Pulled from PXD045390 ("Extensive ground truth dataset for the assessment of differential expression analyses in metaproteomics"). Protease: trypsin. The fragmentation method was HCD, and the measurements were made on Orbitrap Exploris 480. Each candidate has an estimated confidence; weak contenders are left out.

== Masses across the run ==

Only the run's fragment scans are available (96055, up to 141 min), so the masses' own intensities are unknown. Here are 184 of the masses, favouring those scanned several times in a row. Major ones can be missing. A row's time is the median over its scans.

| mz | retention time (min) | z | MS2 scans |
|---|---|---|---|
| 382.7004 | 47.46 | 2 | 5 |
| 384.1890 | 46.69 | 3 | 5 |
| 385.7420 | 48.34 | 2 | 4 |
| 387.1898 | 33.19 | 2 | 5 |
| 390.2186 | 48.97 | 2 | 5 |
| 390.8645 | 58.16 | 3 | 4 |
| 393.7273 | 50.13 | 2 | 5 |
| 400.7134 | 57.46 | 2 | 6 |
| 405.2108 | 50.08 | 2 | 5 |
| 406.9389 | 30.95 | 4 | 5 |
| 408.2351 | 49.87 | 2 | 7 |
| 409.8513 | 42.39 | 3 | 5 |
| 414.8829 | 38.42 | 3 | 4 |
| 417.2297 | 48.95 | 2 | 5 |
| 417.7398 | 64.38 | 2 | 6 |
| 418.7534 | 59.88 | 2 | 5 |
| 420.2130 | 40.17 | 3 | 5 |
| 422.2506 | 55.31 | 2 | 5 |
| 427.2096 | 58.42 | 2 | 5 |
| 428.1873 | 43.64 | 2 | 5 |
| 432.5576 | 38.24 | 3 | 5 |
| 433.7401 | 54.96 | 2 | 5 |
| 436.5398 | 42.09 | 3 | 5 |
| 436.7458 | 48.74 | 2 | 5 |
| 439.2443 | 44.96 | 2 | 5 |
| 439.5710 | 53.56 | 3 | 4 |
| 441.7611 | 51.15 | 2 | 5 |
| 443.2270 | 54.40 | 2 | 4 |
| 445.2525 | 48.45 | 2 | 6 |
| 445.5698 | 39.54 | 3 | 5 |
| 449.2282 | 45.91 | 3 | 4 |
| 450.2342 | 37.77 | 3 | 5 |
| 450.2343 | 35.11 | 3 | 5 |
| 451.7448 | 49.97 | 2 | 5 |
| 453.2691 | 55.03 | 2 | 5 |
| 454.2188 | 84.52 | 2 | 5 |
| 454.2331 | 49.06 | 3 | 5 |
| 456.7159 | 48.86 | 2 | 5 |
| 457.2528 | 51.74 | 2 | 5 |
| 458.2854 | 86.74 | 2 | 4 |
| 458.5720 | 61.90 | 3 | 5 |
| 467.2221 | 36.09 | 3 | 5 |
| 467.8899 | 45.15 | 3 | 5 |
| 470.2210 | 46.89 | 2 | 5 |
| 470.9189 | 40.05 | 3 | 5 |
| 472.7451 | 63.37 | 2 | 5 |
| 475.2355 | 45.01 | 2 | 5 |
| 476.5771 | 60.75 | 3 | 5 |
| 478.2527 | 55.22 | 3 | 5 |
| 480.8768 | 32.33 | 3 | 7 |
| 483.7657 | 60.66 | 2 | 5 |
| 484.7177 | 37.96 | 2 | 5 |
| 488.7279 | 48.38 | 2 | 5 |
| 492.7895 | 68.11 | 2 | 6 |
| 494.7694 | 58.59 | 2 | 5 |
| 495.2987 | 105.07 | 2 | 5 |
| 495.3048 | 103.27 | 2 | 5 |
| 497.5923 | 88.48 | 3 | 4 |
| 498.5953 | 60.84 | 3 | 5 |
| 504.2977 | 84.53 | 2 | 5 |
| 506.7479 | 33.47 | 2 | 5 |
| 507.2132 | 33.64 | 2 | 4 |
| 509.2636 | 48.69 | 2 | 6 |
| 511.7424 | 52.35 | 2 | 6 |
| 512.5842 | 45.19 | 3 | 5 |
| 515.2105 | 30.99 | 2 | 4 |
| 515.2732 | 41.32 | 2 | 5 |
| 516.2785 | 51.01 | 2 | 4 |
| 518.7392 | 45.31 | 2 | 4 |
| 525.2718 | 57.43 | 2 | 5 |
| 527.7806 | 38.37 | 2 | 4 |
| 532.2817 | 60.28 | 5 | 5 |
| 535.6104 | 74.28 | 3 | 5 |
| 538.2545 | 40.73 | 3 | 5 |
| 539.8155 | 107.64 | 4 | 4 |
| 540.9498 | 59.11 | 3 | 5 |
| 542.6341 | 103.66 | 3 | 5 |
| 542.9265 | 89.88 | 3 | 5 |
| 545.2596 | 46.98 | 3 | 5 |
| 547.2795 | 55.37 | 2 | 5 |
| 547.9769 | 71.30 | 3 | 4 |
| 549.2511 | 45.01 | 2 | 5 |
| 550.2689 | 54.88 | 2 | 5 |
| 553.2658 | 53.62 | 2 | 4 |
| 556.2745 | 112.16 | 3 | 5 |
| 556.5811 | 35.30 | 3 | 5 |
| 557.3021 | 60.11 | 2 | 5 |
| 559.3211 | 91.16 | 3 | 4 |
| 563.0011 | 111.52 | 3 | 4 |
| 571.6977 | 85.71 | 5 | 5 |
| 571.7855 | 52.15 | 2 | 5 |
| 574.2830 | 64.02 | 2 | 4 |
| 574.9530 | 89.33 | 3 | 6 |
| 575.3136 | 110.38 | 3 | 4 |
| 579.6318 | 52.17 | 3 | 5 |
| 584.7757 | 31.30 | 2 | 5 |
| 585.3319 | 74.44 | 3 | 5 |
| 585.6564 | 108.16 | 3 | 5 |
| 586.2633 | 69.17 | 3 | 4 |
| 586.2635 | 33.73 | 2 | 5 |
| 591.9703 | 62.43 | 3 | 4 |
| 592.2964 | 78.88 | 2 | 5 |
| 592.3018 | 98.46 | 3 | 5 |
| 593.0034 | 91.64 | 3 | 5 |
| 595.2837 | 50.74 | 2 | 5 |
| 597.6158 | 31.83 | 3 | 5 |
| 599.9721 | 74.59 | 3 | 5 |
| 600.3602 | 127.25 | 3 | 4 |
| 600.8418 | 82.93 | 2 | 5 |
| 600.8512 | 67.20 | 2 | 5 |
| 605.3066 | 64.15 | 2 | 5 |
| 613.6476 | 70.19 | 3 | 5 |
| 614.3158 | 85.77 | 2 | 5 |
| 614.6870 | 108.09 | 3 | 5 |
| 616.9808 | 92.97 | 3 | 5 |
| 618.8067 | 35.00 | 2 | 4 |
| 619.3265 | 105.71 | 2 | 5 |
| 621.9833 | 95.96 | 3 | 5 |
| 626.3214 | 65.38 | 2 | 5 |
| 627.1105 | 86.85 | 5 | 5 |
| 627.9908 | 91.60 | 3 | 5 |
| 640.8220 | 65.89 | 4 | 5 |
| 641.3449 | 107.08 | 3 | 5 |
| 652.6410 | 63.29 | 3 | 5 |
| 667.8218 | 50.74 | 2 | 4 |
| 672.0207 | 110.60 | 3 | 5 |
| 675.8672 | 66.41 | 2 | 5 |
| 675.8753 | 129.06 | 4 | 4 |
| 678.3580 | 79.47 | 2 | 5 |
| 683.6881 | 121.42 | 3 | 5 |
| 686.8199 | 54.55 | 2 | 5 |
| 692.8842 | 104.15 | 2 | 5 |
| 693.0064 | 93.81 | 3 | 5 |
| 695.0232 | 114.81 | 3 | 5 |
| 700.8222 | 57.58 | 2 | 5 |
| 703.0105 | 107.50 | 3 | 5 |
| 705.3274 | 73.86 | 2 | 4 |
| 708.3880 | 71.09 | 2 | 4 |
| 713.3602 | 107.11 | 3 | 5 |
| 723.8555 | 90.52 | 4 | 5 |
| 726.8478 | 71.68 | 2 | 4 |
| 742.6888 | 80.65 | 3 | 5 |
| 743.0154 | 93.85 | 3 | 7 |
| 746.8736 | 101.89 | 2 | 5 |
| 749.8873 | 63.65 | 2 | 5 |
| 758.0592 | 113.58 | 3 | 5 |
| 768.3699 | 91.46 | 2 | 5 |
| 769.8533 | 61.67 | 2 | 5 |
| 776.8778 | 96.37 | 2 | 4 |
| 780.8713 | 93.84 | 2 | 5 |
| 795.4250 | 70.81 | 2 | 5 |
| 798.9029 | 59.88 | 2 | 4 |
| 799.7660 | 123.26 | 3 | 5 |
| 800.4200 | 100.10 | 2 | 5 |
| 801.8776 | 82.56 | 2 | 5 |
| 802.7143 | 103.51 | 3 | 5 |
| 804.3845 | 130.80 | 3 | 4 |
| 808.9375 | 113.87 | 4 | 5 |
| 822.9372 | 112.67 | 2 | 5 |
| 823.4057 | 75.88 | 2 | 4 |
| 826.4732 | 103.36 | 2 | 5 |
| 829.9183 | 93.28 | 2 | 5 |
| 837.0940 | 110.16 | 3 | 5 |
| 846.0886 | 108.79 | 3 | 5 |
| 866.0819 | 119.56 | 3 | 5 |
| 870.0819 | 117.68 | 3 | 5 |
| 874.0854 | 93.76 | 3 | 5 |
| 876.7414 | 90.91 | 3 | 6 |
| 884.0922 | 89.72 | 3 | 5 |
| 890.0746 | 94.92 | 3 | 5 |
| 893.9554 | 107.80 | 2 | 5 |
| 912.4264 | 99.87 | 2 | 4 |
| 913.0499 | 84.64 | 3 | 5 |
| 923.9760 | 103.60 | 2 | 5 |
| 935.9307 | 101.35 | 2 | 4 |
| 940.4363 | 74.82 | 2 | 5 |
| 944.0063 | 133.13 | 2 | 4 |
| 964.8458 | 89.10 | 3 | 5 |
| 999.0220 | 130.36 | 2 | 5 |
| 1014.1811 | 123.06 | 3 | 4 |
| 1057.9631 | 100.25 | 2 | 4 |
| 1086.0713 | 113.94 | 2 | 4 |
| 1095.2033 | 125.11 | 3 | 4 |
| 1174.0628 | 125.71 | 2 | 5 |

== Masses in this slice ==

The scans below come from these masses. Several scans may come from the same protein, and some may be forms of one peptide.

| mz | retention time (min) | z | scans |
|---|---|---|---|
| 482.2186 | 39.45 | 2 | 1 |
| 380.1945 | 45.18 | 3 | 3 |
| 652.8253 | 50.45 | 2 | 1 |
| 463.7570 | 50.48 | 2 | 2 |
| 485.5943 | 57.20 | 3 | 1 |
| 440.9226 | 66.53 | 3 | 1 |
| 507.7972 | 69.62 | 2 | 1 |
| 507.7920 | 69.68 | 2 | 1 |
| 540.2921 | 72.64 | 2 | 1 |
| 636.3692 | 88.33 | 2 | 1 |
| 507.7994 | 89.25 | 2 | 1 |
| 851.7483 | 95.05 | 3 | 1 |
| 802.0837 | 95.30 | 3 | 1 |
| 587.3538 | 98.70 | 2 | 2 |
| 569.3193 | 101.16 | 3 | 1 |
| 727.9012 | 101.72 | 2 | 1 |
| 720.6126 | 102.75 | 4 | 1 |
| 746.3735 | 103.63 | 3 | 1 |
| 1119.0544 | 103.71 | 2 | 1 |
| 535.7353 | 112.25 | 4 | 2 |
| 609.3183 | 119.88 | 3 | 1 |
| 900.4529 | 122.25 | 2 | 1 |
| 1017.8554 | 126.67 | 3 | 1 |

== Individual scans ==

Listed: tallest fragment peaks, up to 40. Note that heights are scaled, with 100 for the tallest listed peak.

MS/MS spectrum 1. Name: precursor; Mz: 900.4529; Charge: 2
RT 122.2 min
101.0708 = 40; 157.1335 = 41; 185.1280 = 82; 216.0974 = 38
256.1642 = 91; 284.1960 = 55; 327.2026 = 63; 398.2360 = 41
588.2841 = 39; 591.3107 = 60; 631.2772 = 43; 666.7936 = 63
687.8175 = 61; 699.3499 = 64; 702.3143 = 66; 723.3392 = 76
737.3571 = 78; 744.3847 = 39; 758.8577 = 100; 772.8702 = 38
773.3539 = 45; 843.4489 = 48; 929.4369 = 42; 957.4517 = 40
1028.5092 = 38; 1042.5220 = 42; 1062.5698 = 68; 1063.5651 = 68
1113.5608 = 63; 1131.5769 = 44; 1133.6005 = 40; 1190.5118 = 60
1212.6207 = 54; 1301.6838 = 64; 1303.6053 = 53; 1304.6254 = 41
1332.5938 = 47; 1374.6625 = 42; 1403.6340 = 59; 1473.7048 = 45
Top candidate: unknown

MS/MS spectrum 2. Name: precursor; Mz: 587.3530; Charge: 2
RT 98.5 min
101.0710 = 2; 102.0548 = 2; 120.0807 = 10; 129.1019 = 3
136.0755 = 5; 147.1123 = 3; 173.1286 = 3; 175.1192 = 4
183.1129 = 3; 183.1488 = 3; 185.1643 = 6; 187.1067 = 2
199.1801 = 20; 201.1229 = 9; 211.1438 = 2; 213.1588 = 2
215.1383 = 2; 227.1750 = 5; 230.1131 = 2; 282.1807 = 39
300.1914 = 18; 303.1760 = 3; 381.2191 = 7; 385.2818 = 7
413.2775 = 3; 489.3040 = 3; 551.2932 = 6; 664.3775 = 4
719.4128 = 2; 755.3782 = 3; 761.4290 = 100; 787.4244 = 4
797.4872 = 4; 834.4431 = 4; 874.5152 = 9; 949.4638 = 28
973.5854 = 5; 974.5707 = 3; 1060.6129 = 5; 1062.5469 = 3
Top candidate: ISVIPLGGYVR
Reliability: 0.99
Assignments: {"761.43": "y7", "282.18": "b3-H2O", "300.19": "b3", "201.12": "b2", "874.52": "y8", "381.22": "y7 2+", "385.28": "a4", "551.29": "y5", "185.16": "internal VI-CO", "973.59": "y9", "1060.61": "y10", "136.08": "Y immonium", "175.12": "y1", "664.38": "y6", "413.28": "b4", "183.11": "b2-H2O", "173.13": "a2", "183.15": "internal IP-CO", "211.14": "internal IP", "187.11": "internal SV", "213.16": "internal VI"}
Probable co-eluting peptide: LIDDMVASALK (2+), giving y1 147.11, b2 227.18, y5 489.30, y7 719.41, y8 834.44, y9 949.46, y10 1062.55

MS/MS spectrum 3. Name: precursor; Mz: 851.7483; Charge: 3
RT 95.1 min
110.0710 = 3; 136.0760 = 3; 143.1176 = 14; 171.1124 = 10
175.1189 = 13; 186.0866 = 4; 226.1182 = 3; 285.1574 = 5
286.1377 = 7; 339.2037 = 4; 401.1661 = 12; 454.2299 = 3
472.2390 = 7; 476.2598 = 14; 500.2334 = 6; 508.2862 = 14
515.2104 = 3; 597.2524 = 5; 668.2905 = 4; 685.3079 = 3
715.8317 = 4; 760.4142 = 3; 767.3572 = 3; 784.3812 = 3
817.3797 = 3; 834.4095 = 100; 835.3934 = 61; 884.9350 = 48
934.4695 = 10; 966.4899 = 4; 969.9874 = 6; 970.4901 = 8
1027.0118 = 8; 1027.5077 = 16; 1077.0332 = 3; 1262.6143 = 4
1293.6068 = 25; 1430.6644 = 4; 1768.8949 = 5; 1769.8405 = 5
Top candidate: GLDDVNAVPGALHPDDYTASQIAGR selected as M+1
Reliability: 0.85
Assignments: {"884.94": "y17 2+", "1293.61": "y12", "1027.51": "y20 2+ 13C", "143.12": "a2", "476.26": "internal PGALH", "175.12": "y1", "401.17": "b4", "171.11": "b2", "934.47": "y18 2+", "1027.01": "y20 2+", "970.49": "y19 2+ 13C", "286.14": "b3", "472.24": "a5", "500.23": "b5", "969.99": "y19 2+", "285.16": "internal VNA", "597.25": "b6-NH3", "668.29": "b7-NH3", "1430.66": "y13", "715.83": "y13 2+", "186.09": "internal NA", "339.20": "internal PGAL", "966.49": "y9", "136.08": "Y immonium", "685.31": "b7", "767.36": "b8-NH3", "110.07": "H immonium", "226.12": "internal PGA", "784.38": "b8"}

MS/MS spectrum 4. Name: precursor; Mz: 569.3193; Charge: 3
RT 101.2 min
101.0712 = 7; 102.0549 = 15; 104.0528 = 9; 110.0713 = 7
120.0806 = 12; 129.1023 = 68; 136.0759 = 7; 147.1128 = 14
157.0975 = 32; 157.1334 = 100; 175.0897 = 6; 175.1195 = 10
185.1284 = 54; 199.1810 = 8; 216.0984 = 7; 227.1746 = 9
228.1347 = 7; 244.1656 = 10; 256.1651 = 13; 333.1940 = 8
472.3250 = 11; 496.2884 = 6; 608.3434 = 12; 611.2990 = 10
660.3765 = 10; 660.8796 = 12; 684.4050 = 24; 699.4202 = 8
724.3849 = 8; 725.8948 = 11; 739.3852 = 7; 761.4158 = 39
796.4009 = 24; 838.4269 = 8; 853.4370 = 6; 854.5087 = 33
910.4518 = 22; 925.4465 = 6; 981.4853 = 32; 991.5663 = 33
Top candidate: ALAMSQIHGLPDLIAR
Reliability: 0.70
Not ruled out: ALAMSQLHGLPDLIAR, probability 0.25
Assignments (top candidate): {"157.13": "a2", "185.13": "b2", "761.42": "y14 2+", "991.57": "y9", "854.51": "y8", "684.41": "y6", "256.17": "b3", "608.34": "y11-NH3 2+", "660.88": "y12 2+ 13C", "725.89": "y13 2+", "472.33": "y4", "660.38": "y12 2+", "175.12": "y1", "227.17": "internal LI", "104.05": "M immonium", "199.18": "internal LI-CO", "101.07": "Q immonium", "110.07": "H immonium", "216.10": "internal SQ", "496.29": "y9 2+"}
Probable co-eluting peptide: GVAGEIFMWK (2+), giving y1 147.11, b2 157.10, b3 228.13, y2 333.19, y4 611.30, y5 724.38, y7 910.45, y8 981.49

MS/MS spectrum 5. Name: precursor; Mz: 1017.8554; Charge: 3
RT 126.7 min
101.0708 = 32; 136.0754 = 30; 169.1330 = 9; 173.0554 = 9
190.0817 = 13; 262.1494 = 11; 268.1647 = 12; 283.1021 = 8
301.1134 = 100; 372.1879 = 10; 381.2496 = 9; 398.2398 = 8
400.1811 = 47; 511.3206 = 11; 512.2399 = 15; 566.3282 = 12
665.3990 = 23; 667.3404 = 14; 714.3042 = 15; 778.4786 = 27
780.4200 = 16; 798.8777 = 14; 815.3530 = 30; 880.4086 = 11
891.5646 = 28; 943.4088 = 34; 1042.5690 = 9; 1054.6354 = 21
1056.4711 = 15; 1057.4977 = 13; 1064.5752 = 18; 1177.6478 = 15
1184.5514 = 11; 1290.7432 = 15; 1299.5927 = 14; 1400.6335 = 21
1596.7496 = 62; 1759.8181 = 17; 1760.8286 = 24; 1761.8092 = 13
Top candidate: DGQVPAVIGQVLIYPVTDQLQTSDSYSR selected as M+2
Reliability: 0.99
Assignments: {"301.11": "b3", "1596.75": "y14", "400.18": "b4", "943.41": "y8", "101.07": "Q immonium", "136.08": "Y immonium", "815.35": "y7", "1760.83": "y15 13C", "1400.63": "y12", "1064.58": "b11", "1759.82": "y15", "780.42": "b8", "512.24": "y4", "714.30": "y6", "1177.65": "b12", "1290.74": "b13", "1299.59": "y11", "798.88": "y14 2+", "667.34": "b7", "566.33": "internal PAVIGQ", "268.16": "internal VPA", "880.41": "y15 2+", "1184.55": "y10", "262.15": "y2", "372.19": "a4", "173.06": "b2", "381.25": "internal PAVI", "283.10": "b3-H2O", "398.24": "internal VIGQ"}

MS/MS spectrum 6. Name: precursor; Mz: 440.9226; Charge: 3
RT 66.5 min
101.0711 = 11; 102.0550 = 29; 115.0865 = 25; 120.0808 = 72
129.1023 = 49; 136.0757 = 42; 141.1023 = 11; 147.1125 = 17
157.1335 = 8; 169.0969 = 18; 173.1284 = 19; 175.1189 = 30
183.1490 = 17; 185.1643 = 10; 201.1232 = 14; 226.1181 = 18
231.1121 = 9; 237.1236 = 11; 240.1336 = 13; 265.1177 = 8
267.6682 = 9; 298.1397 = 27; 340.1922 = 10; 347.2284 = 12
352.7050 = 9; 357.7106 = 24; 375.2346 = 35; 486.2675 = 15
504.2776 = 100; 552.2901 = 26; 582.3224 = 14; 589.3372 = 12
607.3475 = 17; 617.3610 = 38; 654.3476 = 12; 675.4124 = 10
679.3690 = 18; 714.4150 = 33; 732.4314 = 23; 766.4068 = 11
Top candidate: LKTYTPLESLR
Reliability: 0.99
Assignments: {"504.28": "y4", "136.08": "Y immonium", "617.36": "y5", "375.23": "y3", "714.42": "y6", "175.12": "y1", "102.06": "E immonium", "357.71": "y6 2+", "173.13": "internal SL-CO", "607.35": "b5", "486.27": "y4-H2O", "201.12": "internal SL", "589.34": "b5-H2O", "237.12": "internal TY-CO", "352.71": "b6 2+", "265.12": "internal TY"}

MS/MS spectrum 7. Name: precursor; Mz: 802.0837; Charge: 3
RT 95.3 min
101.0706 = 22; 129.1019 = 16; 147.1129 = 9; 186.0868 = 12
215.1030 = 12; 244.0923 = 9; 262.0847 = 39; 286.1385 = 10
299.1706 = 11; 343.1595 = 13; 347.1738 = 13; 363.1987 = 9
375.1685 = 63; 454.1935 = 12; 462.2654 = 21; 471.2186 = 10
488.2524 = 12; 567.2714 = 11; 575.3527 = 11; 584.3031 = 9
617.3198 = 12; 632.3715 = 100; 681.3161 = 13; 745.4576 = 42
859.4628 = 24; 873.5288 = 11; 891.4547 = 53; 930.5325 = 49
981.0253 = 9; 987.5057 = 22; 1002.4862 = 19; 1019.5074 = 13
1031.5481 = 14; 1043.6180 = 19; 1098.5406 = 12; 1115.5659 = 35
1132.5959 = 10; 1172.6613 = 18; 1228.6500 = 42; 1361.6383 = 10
Top candidate: VDQTDQFGNKVELGQIGIVTSR
Reliability: 0.99
Assignments: {"632.37": "y6", "930.53": "y9", "745.46": "y7", "1115.57": "b21 2+", "101.07": "Q immonium", "462.27": "y4", "1043.62": "y10", "1172.66": "y11", "1031.55": "y19 2+", "681.32": "b12 2+", "343.16": "b3", "215.10": "b2", "186.09": "internal GQ", "299.17": "internal LGQ", "567.27": "b10 2+", "575.35": "y5", "873.53": "y8", "1361.64": "b12", "363.20": "y3", "244.09": "internal DQ", "981.03": "y18 2+"}
Probable co-eluting peptide: M(+15.99)NIIQQLEAEQAAK (2+), giving y1 147.11, b2 262.08, b3 375.17, b4 488.25, y6 617.32, y9 987.51, y11 1228.65

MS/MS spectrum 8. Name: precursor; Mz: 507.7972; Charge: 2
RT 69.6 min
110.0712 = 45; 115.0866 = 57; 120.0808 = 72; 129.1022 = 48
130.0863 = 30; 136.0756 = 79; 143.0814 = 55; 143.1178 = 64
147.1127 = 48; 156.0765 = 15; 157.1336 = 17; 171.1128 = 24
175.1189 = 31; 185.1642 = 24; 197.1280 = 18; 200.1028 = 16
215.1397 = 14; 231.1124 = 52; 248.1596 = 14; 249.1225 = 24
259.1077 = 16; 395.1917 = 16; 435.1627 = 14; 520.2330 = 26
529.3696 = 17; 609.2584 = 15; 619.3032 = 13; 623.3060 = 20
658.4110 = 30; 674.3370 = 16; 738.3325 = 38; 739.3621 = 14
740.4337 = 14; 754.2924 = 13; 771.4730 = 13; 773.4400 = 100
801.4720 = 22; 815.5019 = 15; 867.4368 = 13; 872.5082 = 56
Top candidate: AAVDEGLLVK
Reliability: 0.50
Not ruled out: AAVDEGILVK, probability 0.50
Assignments (top candidate): {"773.44": "y7", "115.09": "a2", "872.51": "y8", "143.08": "b2", "147.11": "y1", "129.10": "y1-H2O", "658.41": "y6", "130.09": "y1-NH3", "529.37": "y5"}

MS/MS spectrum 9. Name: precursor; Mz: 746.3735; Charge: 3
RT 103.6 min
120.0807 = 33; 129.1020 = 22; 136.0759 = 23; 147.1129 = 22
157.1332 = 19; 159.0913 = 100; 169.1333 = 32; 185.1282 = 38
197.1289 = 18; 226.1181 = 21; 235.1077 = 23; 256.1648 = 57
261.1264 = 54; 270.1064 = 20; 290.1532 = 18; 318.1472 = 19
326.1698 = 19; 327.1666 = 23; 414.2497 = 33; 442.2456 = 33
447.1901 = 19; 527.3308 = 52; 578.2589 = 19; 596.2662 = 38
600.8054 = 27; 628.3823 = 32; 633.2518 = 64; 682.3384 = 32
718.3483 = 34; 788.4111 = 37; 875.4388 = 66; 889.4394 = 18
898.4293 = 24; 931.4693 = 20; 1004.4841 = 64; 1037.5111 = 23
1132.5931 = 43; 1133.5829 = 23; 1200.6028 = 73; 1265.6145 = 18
Top candidate: ALAWPGDPQTPVESC(+57.02)TPALAR
Reliability: 0.90
Assignments: {"159.09": "W immonium", "1200.60": "y11", "875.44": "y8", "1004.48": "y9", "256.16": "b3", "527.33": "y5", "596.27": "internal PGDPQT", "185.13": "b2", "788.41": "y7", "442.25": "b4", "414.25": "a4", "169.13": "internal PV-CO", "628.38": "y6", "600.81": "y11 2+", "898.43": "y17 2+", "327.17": "internal PQT", "1037.51": "b10", "226.12": "internal PQ", "270.11": "internal PGD", "326.17": "internal PVE", "157.13": "a2", "889.44": "y17-H2O 2+", "197.13": "internal PV"}

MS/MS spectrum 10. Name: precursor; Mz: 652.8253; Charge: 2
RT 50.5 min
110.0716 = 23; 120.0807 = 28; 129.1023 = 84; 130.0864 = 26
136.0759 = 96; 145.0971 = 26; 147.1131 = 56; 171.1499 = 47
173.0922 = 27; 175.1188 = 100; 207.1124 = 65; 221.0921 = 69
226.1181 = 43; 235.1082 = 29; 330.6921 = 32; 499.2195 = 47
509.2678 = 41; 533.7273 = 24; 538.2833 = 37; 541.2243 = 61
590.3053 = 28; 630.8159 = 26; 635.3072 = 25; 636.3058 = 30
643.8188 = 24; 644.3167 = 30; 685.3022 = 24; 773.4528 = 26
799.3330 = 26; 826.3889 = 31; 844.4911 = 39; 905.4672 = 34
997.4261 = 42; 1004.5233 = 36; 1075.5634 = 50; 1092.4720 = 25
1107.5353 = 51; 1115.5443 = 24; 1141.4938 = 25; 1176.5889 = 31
Top candidate: QSALADTDQTVR
Reliability: 0.35
Not ruled out: EM(+15.99)PSAVRSFHK, probability 0.20
Assignments (top candidate): {"175.12": "y1", "1176.59": "y11", "644.32": "p-NH3 2+", "643.82": "p-H2O 2+"}

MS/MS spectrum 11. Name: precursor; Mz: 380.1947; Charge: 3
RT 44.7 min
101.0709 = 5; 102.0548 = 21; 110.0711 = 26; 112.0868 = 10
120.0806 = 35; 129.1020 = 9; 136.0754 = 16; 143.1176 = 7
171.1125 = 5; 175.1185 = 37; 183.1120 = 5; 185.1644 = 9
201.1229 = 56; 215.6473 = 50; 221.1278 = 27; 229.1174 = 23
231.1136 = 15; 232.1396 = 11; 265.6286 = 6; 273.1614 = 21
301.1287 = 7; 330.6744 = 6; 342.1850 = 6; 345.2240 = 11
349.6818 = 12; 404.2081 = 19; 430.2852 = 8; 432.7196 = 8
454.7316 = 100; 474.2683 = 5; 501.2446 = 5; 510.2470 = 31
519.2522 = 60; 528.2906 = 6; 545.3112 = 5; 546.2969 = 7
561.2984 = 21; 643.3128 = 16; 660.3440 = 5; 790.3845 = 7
Top candidate: VETFDDVRR selected as M+2
Reliability: 0.99
Assignments: {"454.73": "y7 2+", "519.25": "y8 2+", "201.12": "a2", "215.65": "y3 2+", "175.12": "y1", "120.08": "F immonium", "510.25": "y8-H2O 2+", "229.12": "b2", "102.05": "E immonium", "273.16": "y4 2+", "404.21": "y6 2+", "643.31": "y5-NH3", "112.09": "R-NH3 immonium", "430.29": "y3", "790.38": "y6-NH3", "330.67": "y5 2+", "528.29": "y4-NH3", "660.34": "y5", "545.31": "y4"}

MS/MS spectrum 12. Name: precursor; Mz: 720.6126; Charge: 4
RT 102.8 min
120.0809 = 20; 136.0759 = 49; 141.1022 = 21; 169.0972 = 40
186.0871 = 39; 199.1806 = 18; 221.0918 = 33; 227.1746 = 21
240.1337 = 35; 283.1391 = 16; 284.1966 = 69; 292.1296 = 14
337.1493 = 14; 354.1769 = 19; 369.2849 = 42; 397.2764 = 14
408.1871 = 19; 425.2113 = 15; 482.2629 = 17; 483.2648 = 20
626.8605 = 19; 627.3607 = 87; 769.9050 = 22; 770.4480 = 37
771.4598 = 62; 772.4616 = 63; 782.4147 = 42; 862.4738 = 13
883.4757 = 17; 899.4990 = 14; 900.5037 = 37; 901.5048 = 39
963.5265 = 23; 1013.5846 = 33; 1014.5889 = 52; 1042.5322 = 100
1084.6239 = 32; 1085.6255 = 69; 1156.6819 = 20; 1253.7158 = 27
Top candidate: not identified

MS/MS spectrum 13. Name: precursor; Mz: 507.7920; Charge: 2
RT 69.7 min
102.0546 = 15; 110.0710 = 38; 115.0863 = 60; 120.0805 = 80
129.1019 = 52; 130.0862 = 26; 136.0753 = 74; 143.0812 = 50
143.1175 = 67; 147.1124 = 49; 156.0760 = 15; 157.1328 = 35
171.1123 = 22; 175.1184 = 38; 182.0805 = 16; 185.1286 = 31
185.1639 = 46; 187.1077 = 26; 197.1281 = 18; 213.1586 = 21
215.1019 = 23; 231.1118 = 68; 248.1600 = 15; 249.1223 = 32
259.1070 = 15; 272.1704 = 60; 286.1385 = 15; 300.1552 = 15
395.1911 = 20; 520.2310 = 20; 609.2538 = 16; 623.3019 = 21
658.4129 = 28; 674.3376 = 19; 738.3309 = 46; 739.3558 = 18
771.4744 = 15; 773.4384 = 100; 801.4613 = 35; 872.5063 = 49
Top candidate: AAVDEGLLVK
Reliability: 0.45
Not ruled out: AAVDEGILVK, probability 0.45
Assignments (top candidate): {"773.44": "y7", "115.09": "a2", "129.10": "y1-H2O", "143.08": "b2", "872.51": "y8", "147.11": "y1", "658.41": "y6", "130.09": "y1-NH3", "300.16": "internal EGL", "286.14": "internal AVD", "102.05": "E immonium"}

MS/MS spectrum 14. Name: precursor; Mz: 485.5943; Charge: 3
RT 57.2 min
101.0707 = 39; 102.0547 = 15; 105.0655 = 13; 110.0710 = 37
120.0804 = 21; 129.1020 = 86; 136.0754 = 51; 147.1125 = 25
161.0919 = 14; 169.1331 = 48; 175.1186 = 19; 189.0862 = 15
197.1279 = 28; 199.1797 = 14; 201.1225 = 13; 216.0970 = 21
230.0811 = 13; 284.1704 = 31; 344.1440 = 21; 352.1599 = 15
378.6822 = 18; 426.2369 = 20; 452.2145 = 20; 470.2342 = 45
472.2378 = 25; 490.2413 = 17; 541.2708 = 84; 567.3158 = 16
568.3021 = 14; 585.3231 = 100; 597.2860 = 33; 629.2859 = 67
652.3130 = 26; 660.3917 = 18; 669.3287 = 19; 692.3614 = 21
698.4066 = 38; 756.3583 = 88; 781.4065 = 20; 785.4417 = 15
Top candidate: KLDDLLSQAGEHK selected as M+1
Reliability: 0.90
Assignments: {"585.32": "b5", "756.36": "y7", "129.10": "y1-H2O", "541.27": "y5", "470.23": "y4", "101.07": "Q immonium", "698.41": "b6", "110.07": "H immonium", "284.17": "y2", "147.11": "y1", "472.24": "b4", "344.14": "internal LDD", "216.10": "internal SQ", "669.33": "y6", "378.68": "y7 2+", "567.32": "b5-H2O", "102.05": "E immonium", "785.44": "b7", "568.30": "b5-NH3", "201.12": "internal LS"}

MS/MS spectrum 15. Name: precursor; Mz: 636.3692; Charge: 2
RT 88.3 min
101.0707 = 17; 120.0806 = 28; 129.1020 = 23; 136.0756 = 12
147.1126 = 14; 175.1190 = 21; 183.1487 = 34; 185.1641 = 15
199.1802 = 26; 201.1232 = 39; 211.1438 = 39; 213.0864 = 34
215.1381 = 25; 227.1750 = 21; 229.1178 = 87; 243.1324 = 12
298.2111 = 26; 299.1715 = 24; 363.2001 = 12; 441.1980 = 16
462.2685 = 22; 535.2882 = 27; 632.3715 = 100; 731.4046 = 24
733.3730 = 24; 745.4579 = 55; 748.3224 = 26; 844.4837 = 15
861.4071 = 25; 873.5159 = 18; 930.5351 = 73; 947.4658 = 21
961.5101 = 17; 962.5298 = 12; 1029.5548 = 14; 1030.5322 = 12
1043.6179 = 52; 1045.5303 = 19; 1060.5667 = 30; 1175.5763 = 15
Compared with scan 7, the neutral mass is about 1132.51 Da lighter. Shared peaks include that scan's y3, y4, y6, y7, y8, y9 and y10.
Top candidate: VELGQIGIVTSR
Reliability: 0.99
Assignments: {"632.37": "y6", "229.12": "b2", "930.54": "y9", "745.46": "y7", "1043.62": "y10", "201.12": "a2", "215.14": "internal EL-CO", "299.17": "internal LGQ", "462.27": "y4", "175.12": "y1", "873.52": "y8", "101.07": "Q immonium", "363.20": "y3", "243.13": "internal EL"}

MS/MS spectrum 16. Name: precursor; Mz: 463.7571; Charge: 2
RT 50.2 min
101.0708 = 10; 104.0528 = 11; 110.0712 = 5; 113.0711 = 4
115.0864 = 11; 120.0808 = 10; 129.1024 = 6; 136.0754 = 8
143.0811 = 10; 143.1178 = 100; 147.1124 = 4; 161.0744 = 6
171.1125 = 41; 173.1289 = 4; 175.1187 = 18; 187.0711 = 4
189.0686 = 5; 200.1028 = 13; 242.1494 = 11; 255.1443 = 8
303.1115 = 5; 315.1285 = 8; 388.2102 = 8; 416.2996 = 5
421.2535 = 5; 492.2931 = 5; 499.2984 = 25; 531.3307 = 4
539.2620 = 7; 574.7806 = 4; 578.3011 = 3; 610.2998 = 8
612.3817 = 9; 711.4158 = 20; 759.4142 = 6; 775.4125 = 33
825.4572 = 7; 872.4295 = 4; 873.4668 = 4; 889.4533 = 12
Top candidate: AQDLGIGPR
Reliability: 0.40
Not ruled out: ADQLGGPIR, probability 0.35
Assignments (top candidate): {"499.30": "y5", "175.12": "y1", "200.10": "b2", "101.07": "Q immonium", "612.38": "y6", "315.13": "b3", "255.14": "y2-NH3"}
Probable co-eluting peptide: AVAAGMNPM(+15.99)DLKR (3+), giving b2 171.11, b3 242.15, y3 416.30, y6 775.41, y7 889.45

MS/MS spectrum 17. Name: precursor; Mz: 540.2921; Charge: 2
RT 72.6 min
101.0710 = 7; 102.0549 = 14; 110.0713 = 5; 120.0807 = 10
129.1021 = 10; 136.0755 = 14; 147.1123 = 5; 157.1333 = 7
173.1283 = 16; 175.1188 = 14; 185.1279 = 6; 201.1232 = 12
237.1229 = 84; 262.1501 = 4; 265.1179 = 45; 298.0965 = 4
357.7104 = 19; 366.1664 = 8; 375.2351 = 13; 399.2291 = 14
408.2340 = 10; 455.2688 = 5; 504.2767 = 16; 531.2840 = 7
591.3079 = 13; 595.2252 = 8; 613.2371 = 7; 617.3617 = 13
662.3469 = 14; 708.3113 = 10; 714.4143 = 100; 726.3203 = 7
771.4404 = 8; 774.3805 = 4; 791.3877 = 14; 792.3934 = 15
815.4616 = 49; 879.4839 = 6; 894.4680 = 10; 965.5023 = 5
Compared with scan 6, the neutral mass is about 241.18 Da lighter. Recurring here: that scan's y1, y3, y4, y5, y6 and y6 2+. Shifted by that mass: scan 6's b5 to 366.17 (b3 here).
Top candidate: TYTPLESLR
Reliability: 0.99
Assignments: {"714.41": "y6", "237.12": "a2", "815.46": "y7", "265.12": "b2", "357.71": "y6 2+", "504.28": "y4", "173.13": "internal SL-CO", "175.12": "y1", "102.05": "E immonium", "136.08": "Y immonium", "399.23": "y7-H2O 2+", "617.36": "y5", "375.24": "y3", "201.12": "internal SL", "408.23": "y7 2+", "366.17": "b3", "531.28": "p-H2O 2+"}
Probable co-eluting peptide: C(+57.02)HDLSIVEASELSR (3+), giving y2 262.15, b2 298.10, y5 591.31, b5 613.24, y6 662.35, b6 726.32, y7 791.39

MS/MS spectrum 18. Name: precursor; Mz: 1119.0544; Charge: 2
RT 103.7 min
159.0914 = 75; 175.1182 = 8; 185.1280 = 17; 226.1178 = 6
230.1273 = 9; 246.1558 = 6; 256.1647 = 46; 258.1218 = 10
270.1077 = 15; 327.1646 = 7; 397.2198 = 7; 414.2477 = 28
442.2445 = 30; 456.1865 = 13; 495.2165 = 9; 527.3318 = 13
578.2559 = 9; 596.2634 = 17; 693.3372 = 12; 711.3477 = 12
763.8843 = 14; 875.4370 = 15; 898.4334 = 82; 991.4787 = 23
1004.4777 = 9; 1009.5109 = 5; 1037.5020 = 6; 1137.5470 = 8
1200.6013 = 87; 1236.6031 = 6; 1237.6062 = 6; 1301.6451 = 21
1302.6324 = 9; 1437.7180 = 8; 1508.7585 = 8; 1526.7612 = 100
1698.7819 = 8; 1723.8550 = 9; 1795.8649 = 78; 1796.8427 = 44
The same neutral mass as scan 9, in a different charge state and at about the same time. The peaks in common include scan 9's b3, b4, b10, y5, y8, y9, y11 and y17 2+.
Top candidate: ALAWPGDPQTPVESC(+57.02)TPALAR
Reliability: 0.99
Assignments: {"1526.76": "y14", "1200.60": "y11", "898.43": "y17 2+", "1795.86": "y17", "159.09": "W immonium", "256.16": "b3", "442.24": "b4", "414.25": "a4", "991.48": "y18 2+", "1301.65": "y12", "596.26": "internal PGDPQT", "185.13": "b2", "875.44": "y8", "270.11": "internal PGD", "763.88": "y14 2+", "527.33": "y5", "456.19": "internal WPGD", "693.34": "b7-H2O", "711.35": "b7", "258.12": "internal AW", "1004.48": "y9", "495.22": "internal PGDPQ", "230.13": "internal AW-CO", "1508.76": "y14-H2O", "175.12": "y1", "327.16": "internal PQT", "226.12": "internal PQ", "246.16": "y2", "1037.50": "b10", "1009.51": "a10"}

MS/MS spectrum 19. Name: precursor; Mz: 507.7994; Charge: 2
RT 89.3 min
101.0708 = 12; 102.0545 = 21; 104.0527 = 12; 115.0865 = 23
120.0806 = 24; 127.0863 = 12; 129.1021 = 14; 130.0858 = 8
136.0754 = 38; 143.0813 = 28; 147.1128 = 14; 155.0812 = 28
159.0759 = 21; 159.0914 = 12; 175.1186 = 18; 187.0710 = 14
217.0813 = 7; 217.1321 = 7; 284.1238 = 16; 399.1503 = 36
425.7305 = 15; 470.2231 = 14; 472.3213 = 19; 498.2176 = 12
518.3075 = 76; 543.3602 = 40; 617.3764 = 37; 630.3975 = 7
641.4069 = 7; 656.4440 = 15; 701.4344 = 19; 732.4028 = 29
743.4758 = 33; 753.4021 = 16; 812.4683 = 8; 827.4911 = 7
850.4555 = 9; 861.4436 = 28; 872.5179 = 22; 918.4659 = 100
Top candidate: AAESLAALLR
Reliability: 0.99
Assignments: {"543.36": "y5", "743.48": "y7", "143.08": "b2", "115.09": "a2", "872.52": "y8", "102.05": "E immonium", "472.32": "y4", "175.12": "y1", "656.44": "y6"}

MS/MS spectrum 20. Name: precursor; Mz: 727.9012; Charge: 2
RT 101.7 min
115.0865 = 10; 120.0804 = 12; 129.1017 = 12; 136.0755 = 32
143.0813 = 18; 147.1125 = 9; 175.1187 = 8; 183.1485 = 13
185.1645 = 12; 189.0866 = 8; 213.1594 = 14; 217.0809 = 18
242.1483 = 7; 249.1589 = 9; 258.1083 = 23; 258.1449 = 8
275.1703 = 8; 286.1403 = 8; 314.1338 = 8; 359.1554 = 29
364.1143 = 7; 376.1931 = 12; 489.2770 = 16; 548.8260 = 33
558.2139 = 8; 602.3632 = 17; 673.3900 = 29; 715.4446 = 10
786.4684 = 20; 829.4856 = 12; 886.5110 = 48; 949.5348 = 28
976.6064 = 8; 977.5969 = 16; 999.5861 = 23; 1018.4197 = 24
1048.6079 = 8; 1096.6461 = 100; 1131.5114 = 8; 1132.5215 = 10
Top candidate: AADTPLGNLLINSR
Reliability: 0.99
Assignments: {"1096.65": "y10", "886.51": "y8", "548.83": "y10 2+", "359.16": "b4", "999.59": "y9", "258.11": "b3", "143.08": "b2", "217.08": "internal DT", "602.36": "y5", "489.28": "y4", "376.19": "y3", "829.49": "y7", "115.09": "a2", "715.44": "y6", "175.12": "y1", "189.09": "internal DT-CO", "314.13": "internal DTP"}

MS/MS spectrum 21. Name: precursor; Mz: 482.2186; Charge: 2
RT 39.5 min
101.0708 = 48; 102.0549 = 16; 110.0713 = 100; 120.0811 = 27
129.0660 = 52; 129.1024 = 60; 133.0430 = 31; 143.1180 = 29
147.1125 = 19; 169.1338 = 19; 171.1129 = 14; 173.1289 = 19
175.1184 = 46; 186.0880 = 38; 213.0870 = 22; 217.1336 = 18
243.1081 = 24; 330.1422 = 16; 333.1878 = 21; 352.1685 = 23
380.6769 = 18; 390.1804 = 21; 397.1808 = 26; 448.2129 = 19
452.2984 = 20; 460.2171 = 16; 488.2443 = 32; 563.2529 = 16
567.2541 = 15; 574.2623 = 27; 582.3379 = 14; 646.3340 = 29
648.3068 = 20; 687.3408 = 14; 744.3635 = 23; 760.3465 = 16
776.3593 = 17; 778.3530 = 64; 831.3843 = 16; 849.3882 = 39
Top candidate: NAGDMAAASR
Reliability: 0.98
Assignments: {"778.35": "y8", "175.12": "y1", "849.39": "y9", "186.09": "b2", "243.11": "b3", "352.17": "y7-H2O 2+", "333.19": "y3", "380.68": "y8-H2O 2+", "760.35": "y8-H2O", "831.38": "y9-H2O"}

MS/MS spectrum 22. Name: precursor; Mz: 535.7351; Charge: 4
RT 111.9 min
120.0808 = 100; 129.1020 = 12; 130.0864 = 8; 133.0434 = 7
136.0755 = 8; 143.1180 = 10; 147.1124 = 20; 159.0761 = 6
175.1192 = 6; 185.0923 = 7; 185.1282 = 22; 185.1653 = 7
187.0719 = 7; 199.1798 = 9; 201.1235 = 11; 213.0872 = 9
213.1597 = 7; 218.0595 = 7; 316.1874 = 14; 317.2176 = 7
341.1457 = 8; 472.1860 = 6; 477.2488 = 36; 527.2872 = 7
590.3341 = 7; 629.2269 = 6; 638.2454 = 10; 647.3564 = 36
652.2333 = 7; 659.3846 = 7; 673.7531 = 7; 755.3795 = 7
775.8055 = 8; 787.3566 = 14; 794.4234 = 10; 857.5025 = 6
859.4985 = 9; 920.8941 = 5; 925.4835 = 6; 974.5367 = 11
Top candidate: no reliable match

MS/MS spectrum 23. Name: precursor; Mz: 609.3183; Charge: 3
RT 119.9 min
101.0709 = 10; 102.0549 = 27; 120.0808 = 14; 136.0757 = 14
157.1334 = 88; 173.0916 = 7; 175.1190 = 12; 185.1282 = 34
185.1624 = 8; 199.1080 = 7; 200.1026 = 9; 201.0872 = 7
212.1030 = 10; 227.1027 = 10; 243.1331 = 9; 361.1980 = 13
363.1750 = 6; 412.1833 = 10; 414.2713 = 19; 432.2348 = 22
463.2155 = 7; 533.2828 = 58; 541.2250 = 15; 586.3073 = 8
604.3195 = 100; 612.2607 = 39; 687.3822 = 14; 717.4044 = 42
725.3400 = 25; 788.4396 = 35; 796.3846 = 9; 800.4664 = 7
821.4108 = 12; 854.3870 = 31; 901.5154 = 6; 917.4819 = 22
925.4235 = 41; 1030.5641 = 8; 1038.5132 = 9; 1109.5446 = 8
Top candidate: AIPEGQEALEAIATAWR
Reliability: 0.99
Assignments: {"604.32": "y5", "157.13": "a2", "533.28": "y4", "717.40": "y6", "612.26": "internal PEGQEA", "788.44": "y7", "185.13": "b2", "102.05": "E immonium", "725.34": "b7", "917.48": "y8", "432.23": "y3", "541.23": "internal PEGQE", "361.20": "y2", "175.12": "y1", "821.41": "y15 2+", "412.18": "internal PEGQ", "227.10": "internal PE", "101.07": "Q immonium", "1038.51": "b10", "796.38": "b8", "243.13": "internal LE", "586.31": "y5-H2O", "1109.54": "b11", "1030.56": "y9", "201.09": "internal EA", "173.09": "internal AT", "199.11": "internal PE-CO"}
Probable co-eluting peptide: GAAQIVIAEATIC(+57.02)LPLGK (3+), giving b3 200.10, y4 414.27, y6 687.38, y7 800.47, y8 901.52

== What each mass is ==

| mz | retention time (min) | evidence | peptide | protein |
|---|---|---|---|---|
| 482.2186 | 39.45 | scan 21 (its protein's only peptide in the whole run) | NAGDMAAASR | Uncharacterized protein (A0A2K3CZ29) (rests on one peptide) |
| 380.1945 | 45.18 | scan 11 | VETFDDVRR selected as M+2 | ecfE |
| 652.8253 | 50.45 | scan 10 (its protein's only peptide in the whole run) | QSALADTDQTVR (only a guess) | RND family efflux transporter MFP subunit (A0A7W9ZT02), if the peptide is right (rests on one peptide) |
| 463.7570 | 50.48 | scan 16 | AQDLGIGPR (only a guess) | - |
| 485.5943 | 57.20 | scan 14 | KLDDLLSQAGEHK selected as M+1 | - |
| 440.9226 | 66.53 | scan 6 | LKTYTPLESLR | ecfE |
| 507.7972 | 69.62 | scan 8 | AAVDEGLLVK (I or L uncertain) | recJ |
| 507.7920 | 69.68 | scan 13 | AAVDEGLLVK (I or L uncertain) | recJ |
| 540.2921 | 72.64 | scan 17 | TYTPLESLR | ecfE |
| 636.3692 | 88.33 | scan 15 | VELGQIGIVTSR | ecfE |
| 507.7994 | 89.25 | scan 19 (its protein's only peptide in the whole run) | AAESLAALLR | Uncharacterized protein (Q1MLD7) (rests on one peptide) |
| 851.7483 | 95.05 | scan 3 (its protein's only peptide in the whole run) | GLDDVNAVPGALHPDDYTASQIAGR selected as M+1 | RES domain-containing protein (Q1M6X4) (rests on one peptide) |
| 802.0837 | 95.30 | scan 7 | VDQTDQFGNKVELGQIGIVTSR | ecfE |
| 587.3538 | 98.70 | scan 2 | ISVIPLGGYVR | ecfE |
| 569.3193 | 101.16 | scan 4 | ALAMSQIHGLPDLIAR (I or L uncertain) | recJ |
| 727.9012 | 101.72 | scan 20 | AADTPLGNLLINSR | recJ |
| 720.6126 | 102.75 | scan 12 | unassigned | - |
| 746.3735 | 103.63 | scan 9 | ALAWPGDPQTPVESC(+57.02)TPALAR | Lipase/esterase (Q1M580) |
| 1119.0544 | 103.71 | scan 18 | ALAWPGDPQTPVESC(+57.02)TPALAR | Lipase/esterase (Q1M580) |
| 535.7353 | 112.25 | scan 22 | unassigned | - |
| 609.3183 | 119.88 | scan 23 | AIPEGQEALEAIATAWR | Lipase/esterase (Q1M580) |
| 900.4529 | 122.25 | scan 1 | unassigned | - |
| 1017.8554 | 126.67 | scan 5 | DGQVPAVIGQVLIYPVTDQLQTSDSYSR selected as M+2 | Lipase/esterase (Q1M580) |

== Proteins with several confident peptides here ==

- Scans 2, 6, 7, 11, 15 and 17: 6 peptides of Zinc metalloprotease (ecfE, Q1MH48, Rhizobium johnstonii). These scans cover residues 68-78, 177-185, 215-236 and 243-253 of its 377 residues.
- Scans 4, 8, 13 and 20: 3 peptides of Single-stranded-DNA-specific exonuclease RecJ (recJ, Q1MHH2, Rhizobium johnstonii). These scans cover residues 22-37, 420-429 and 541-554 of its 586 residues.
- Scans 5, 9, 18 and 23: 3 peptides of Lipase/esterase (pRL120023, Q1M580, Rhizobium johnstonii). These scans cover residues 11-31, 170-197 and 287-303 of its 311 residues.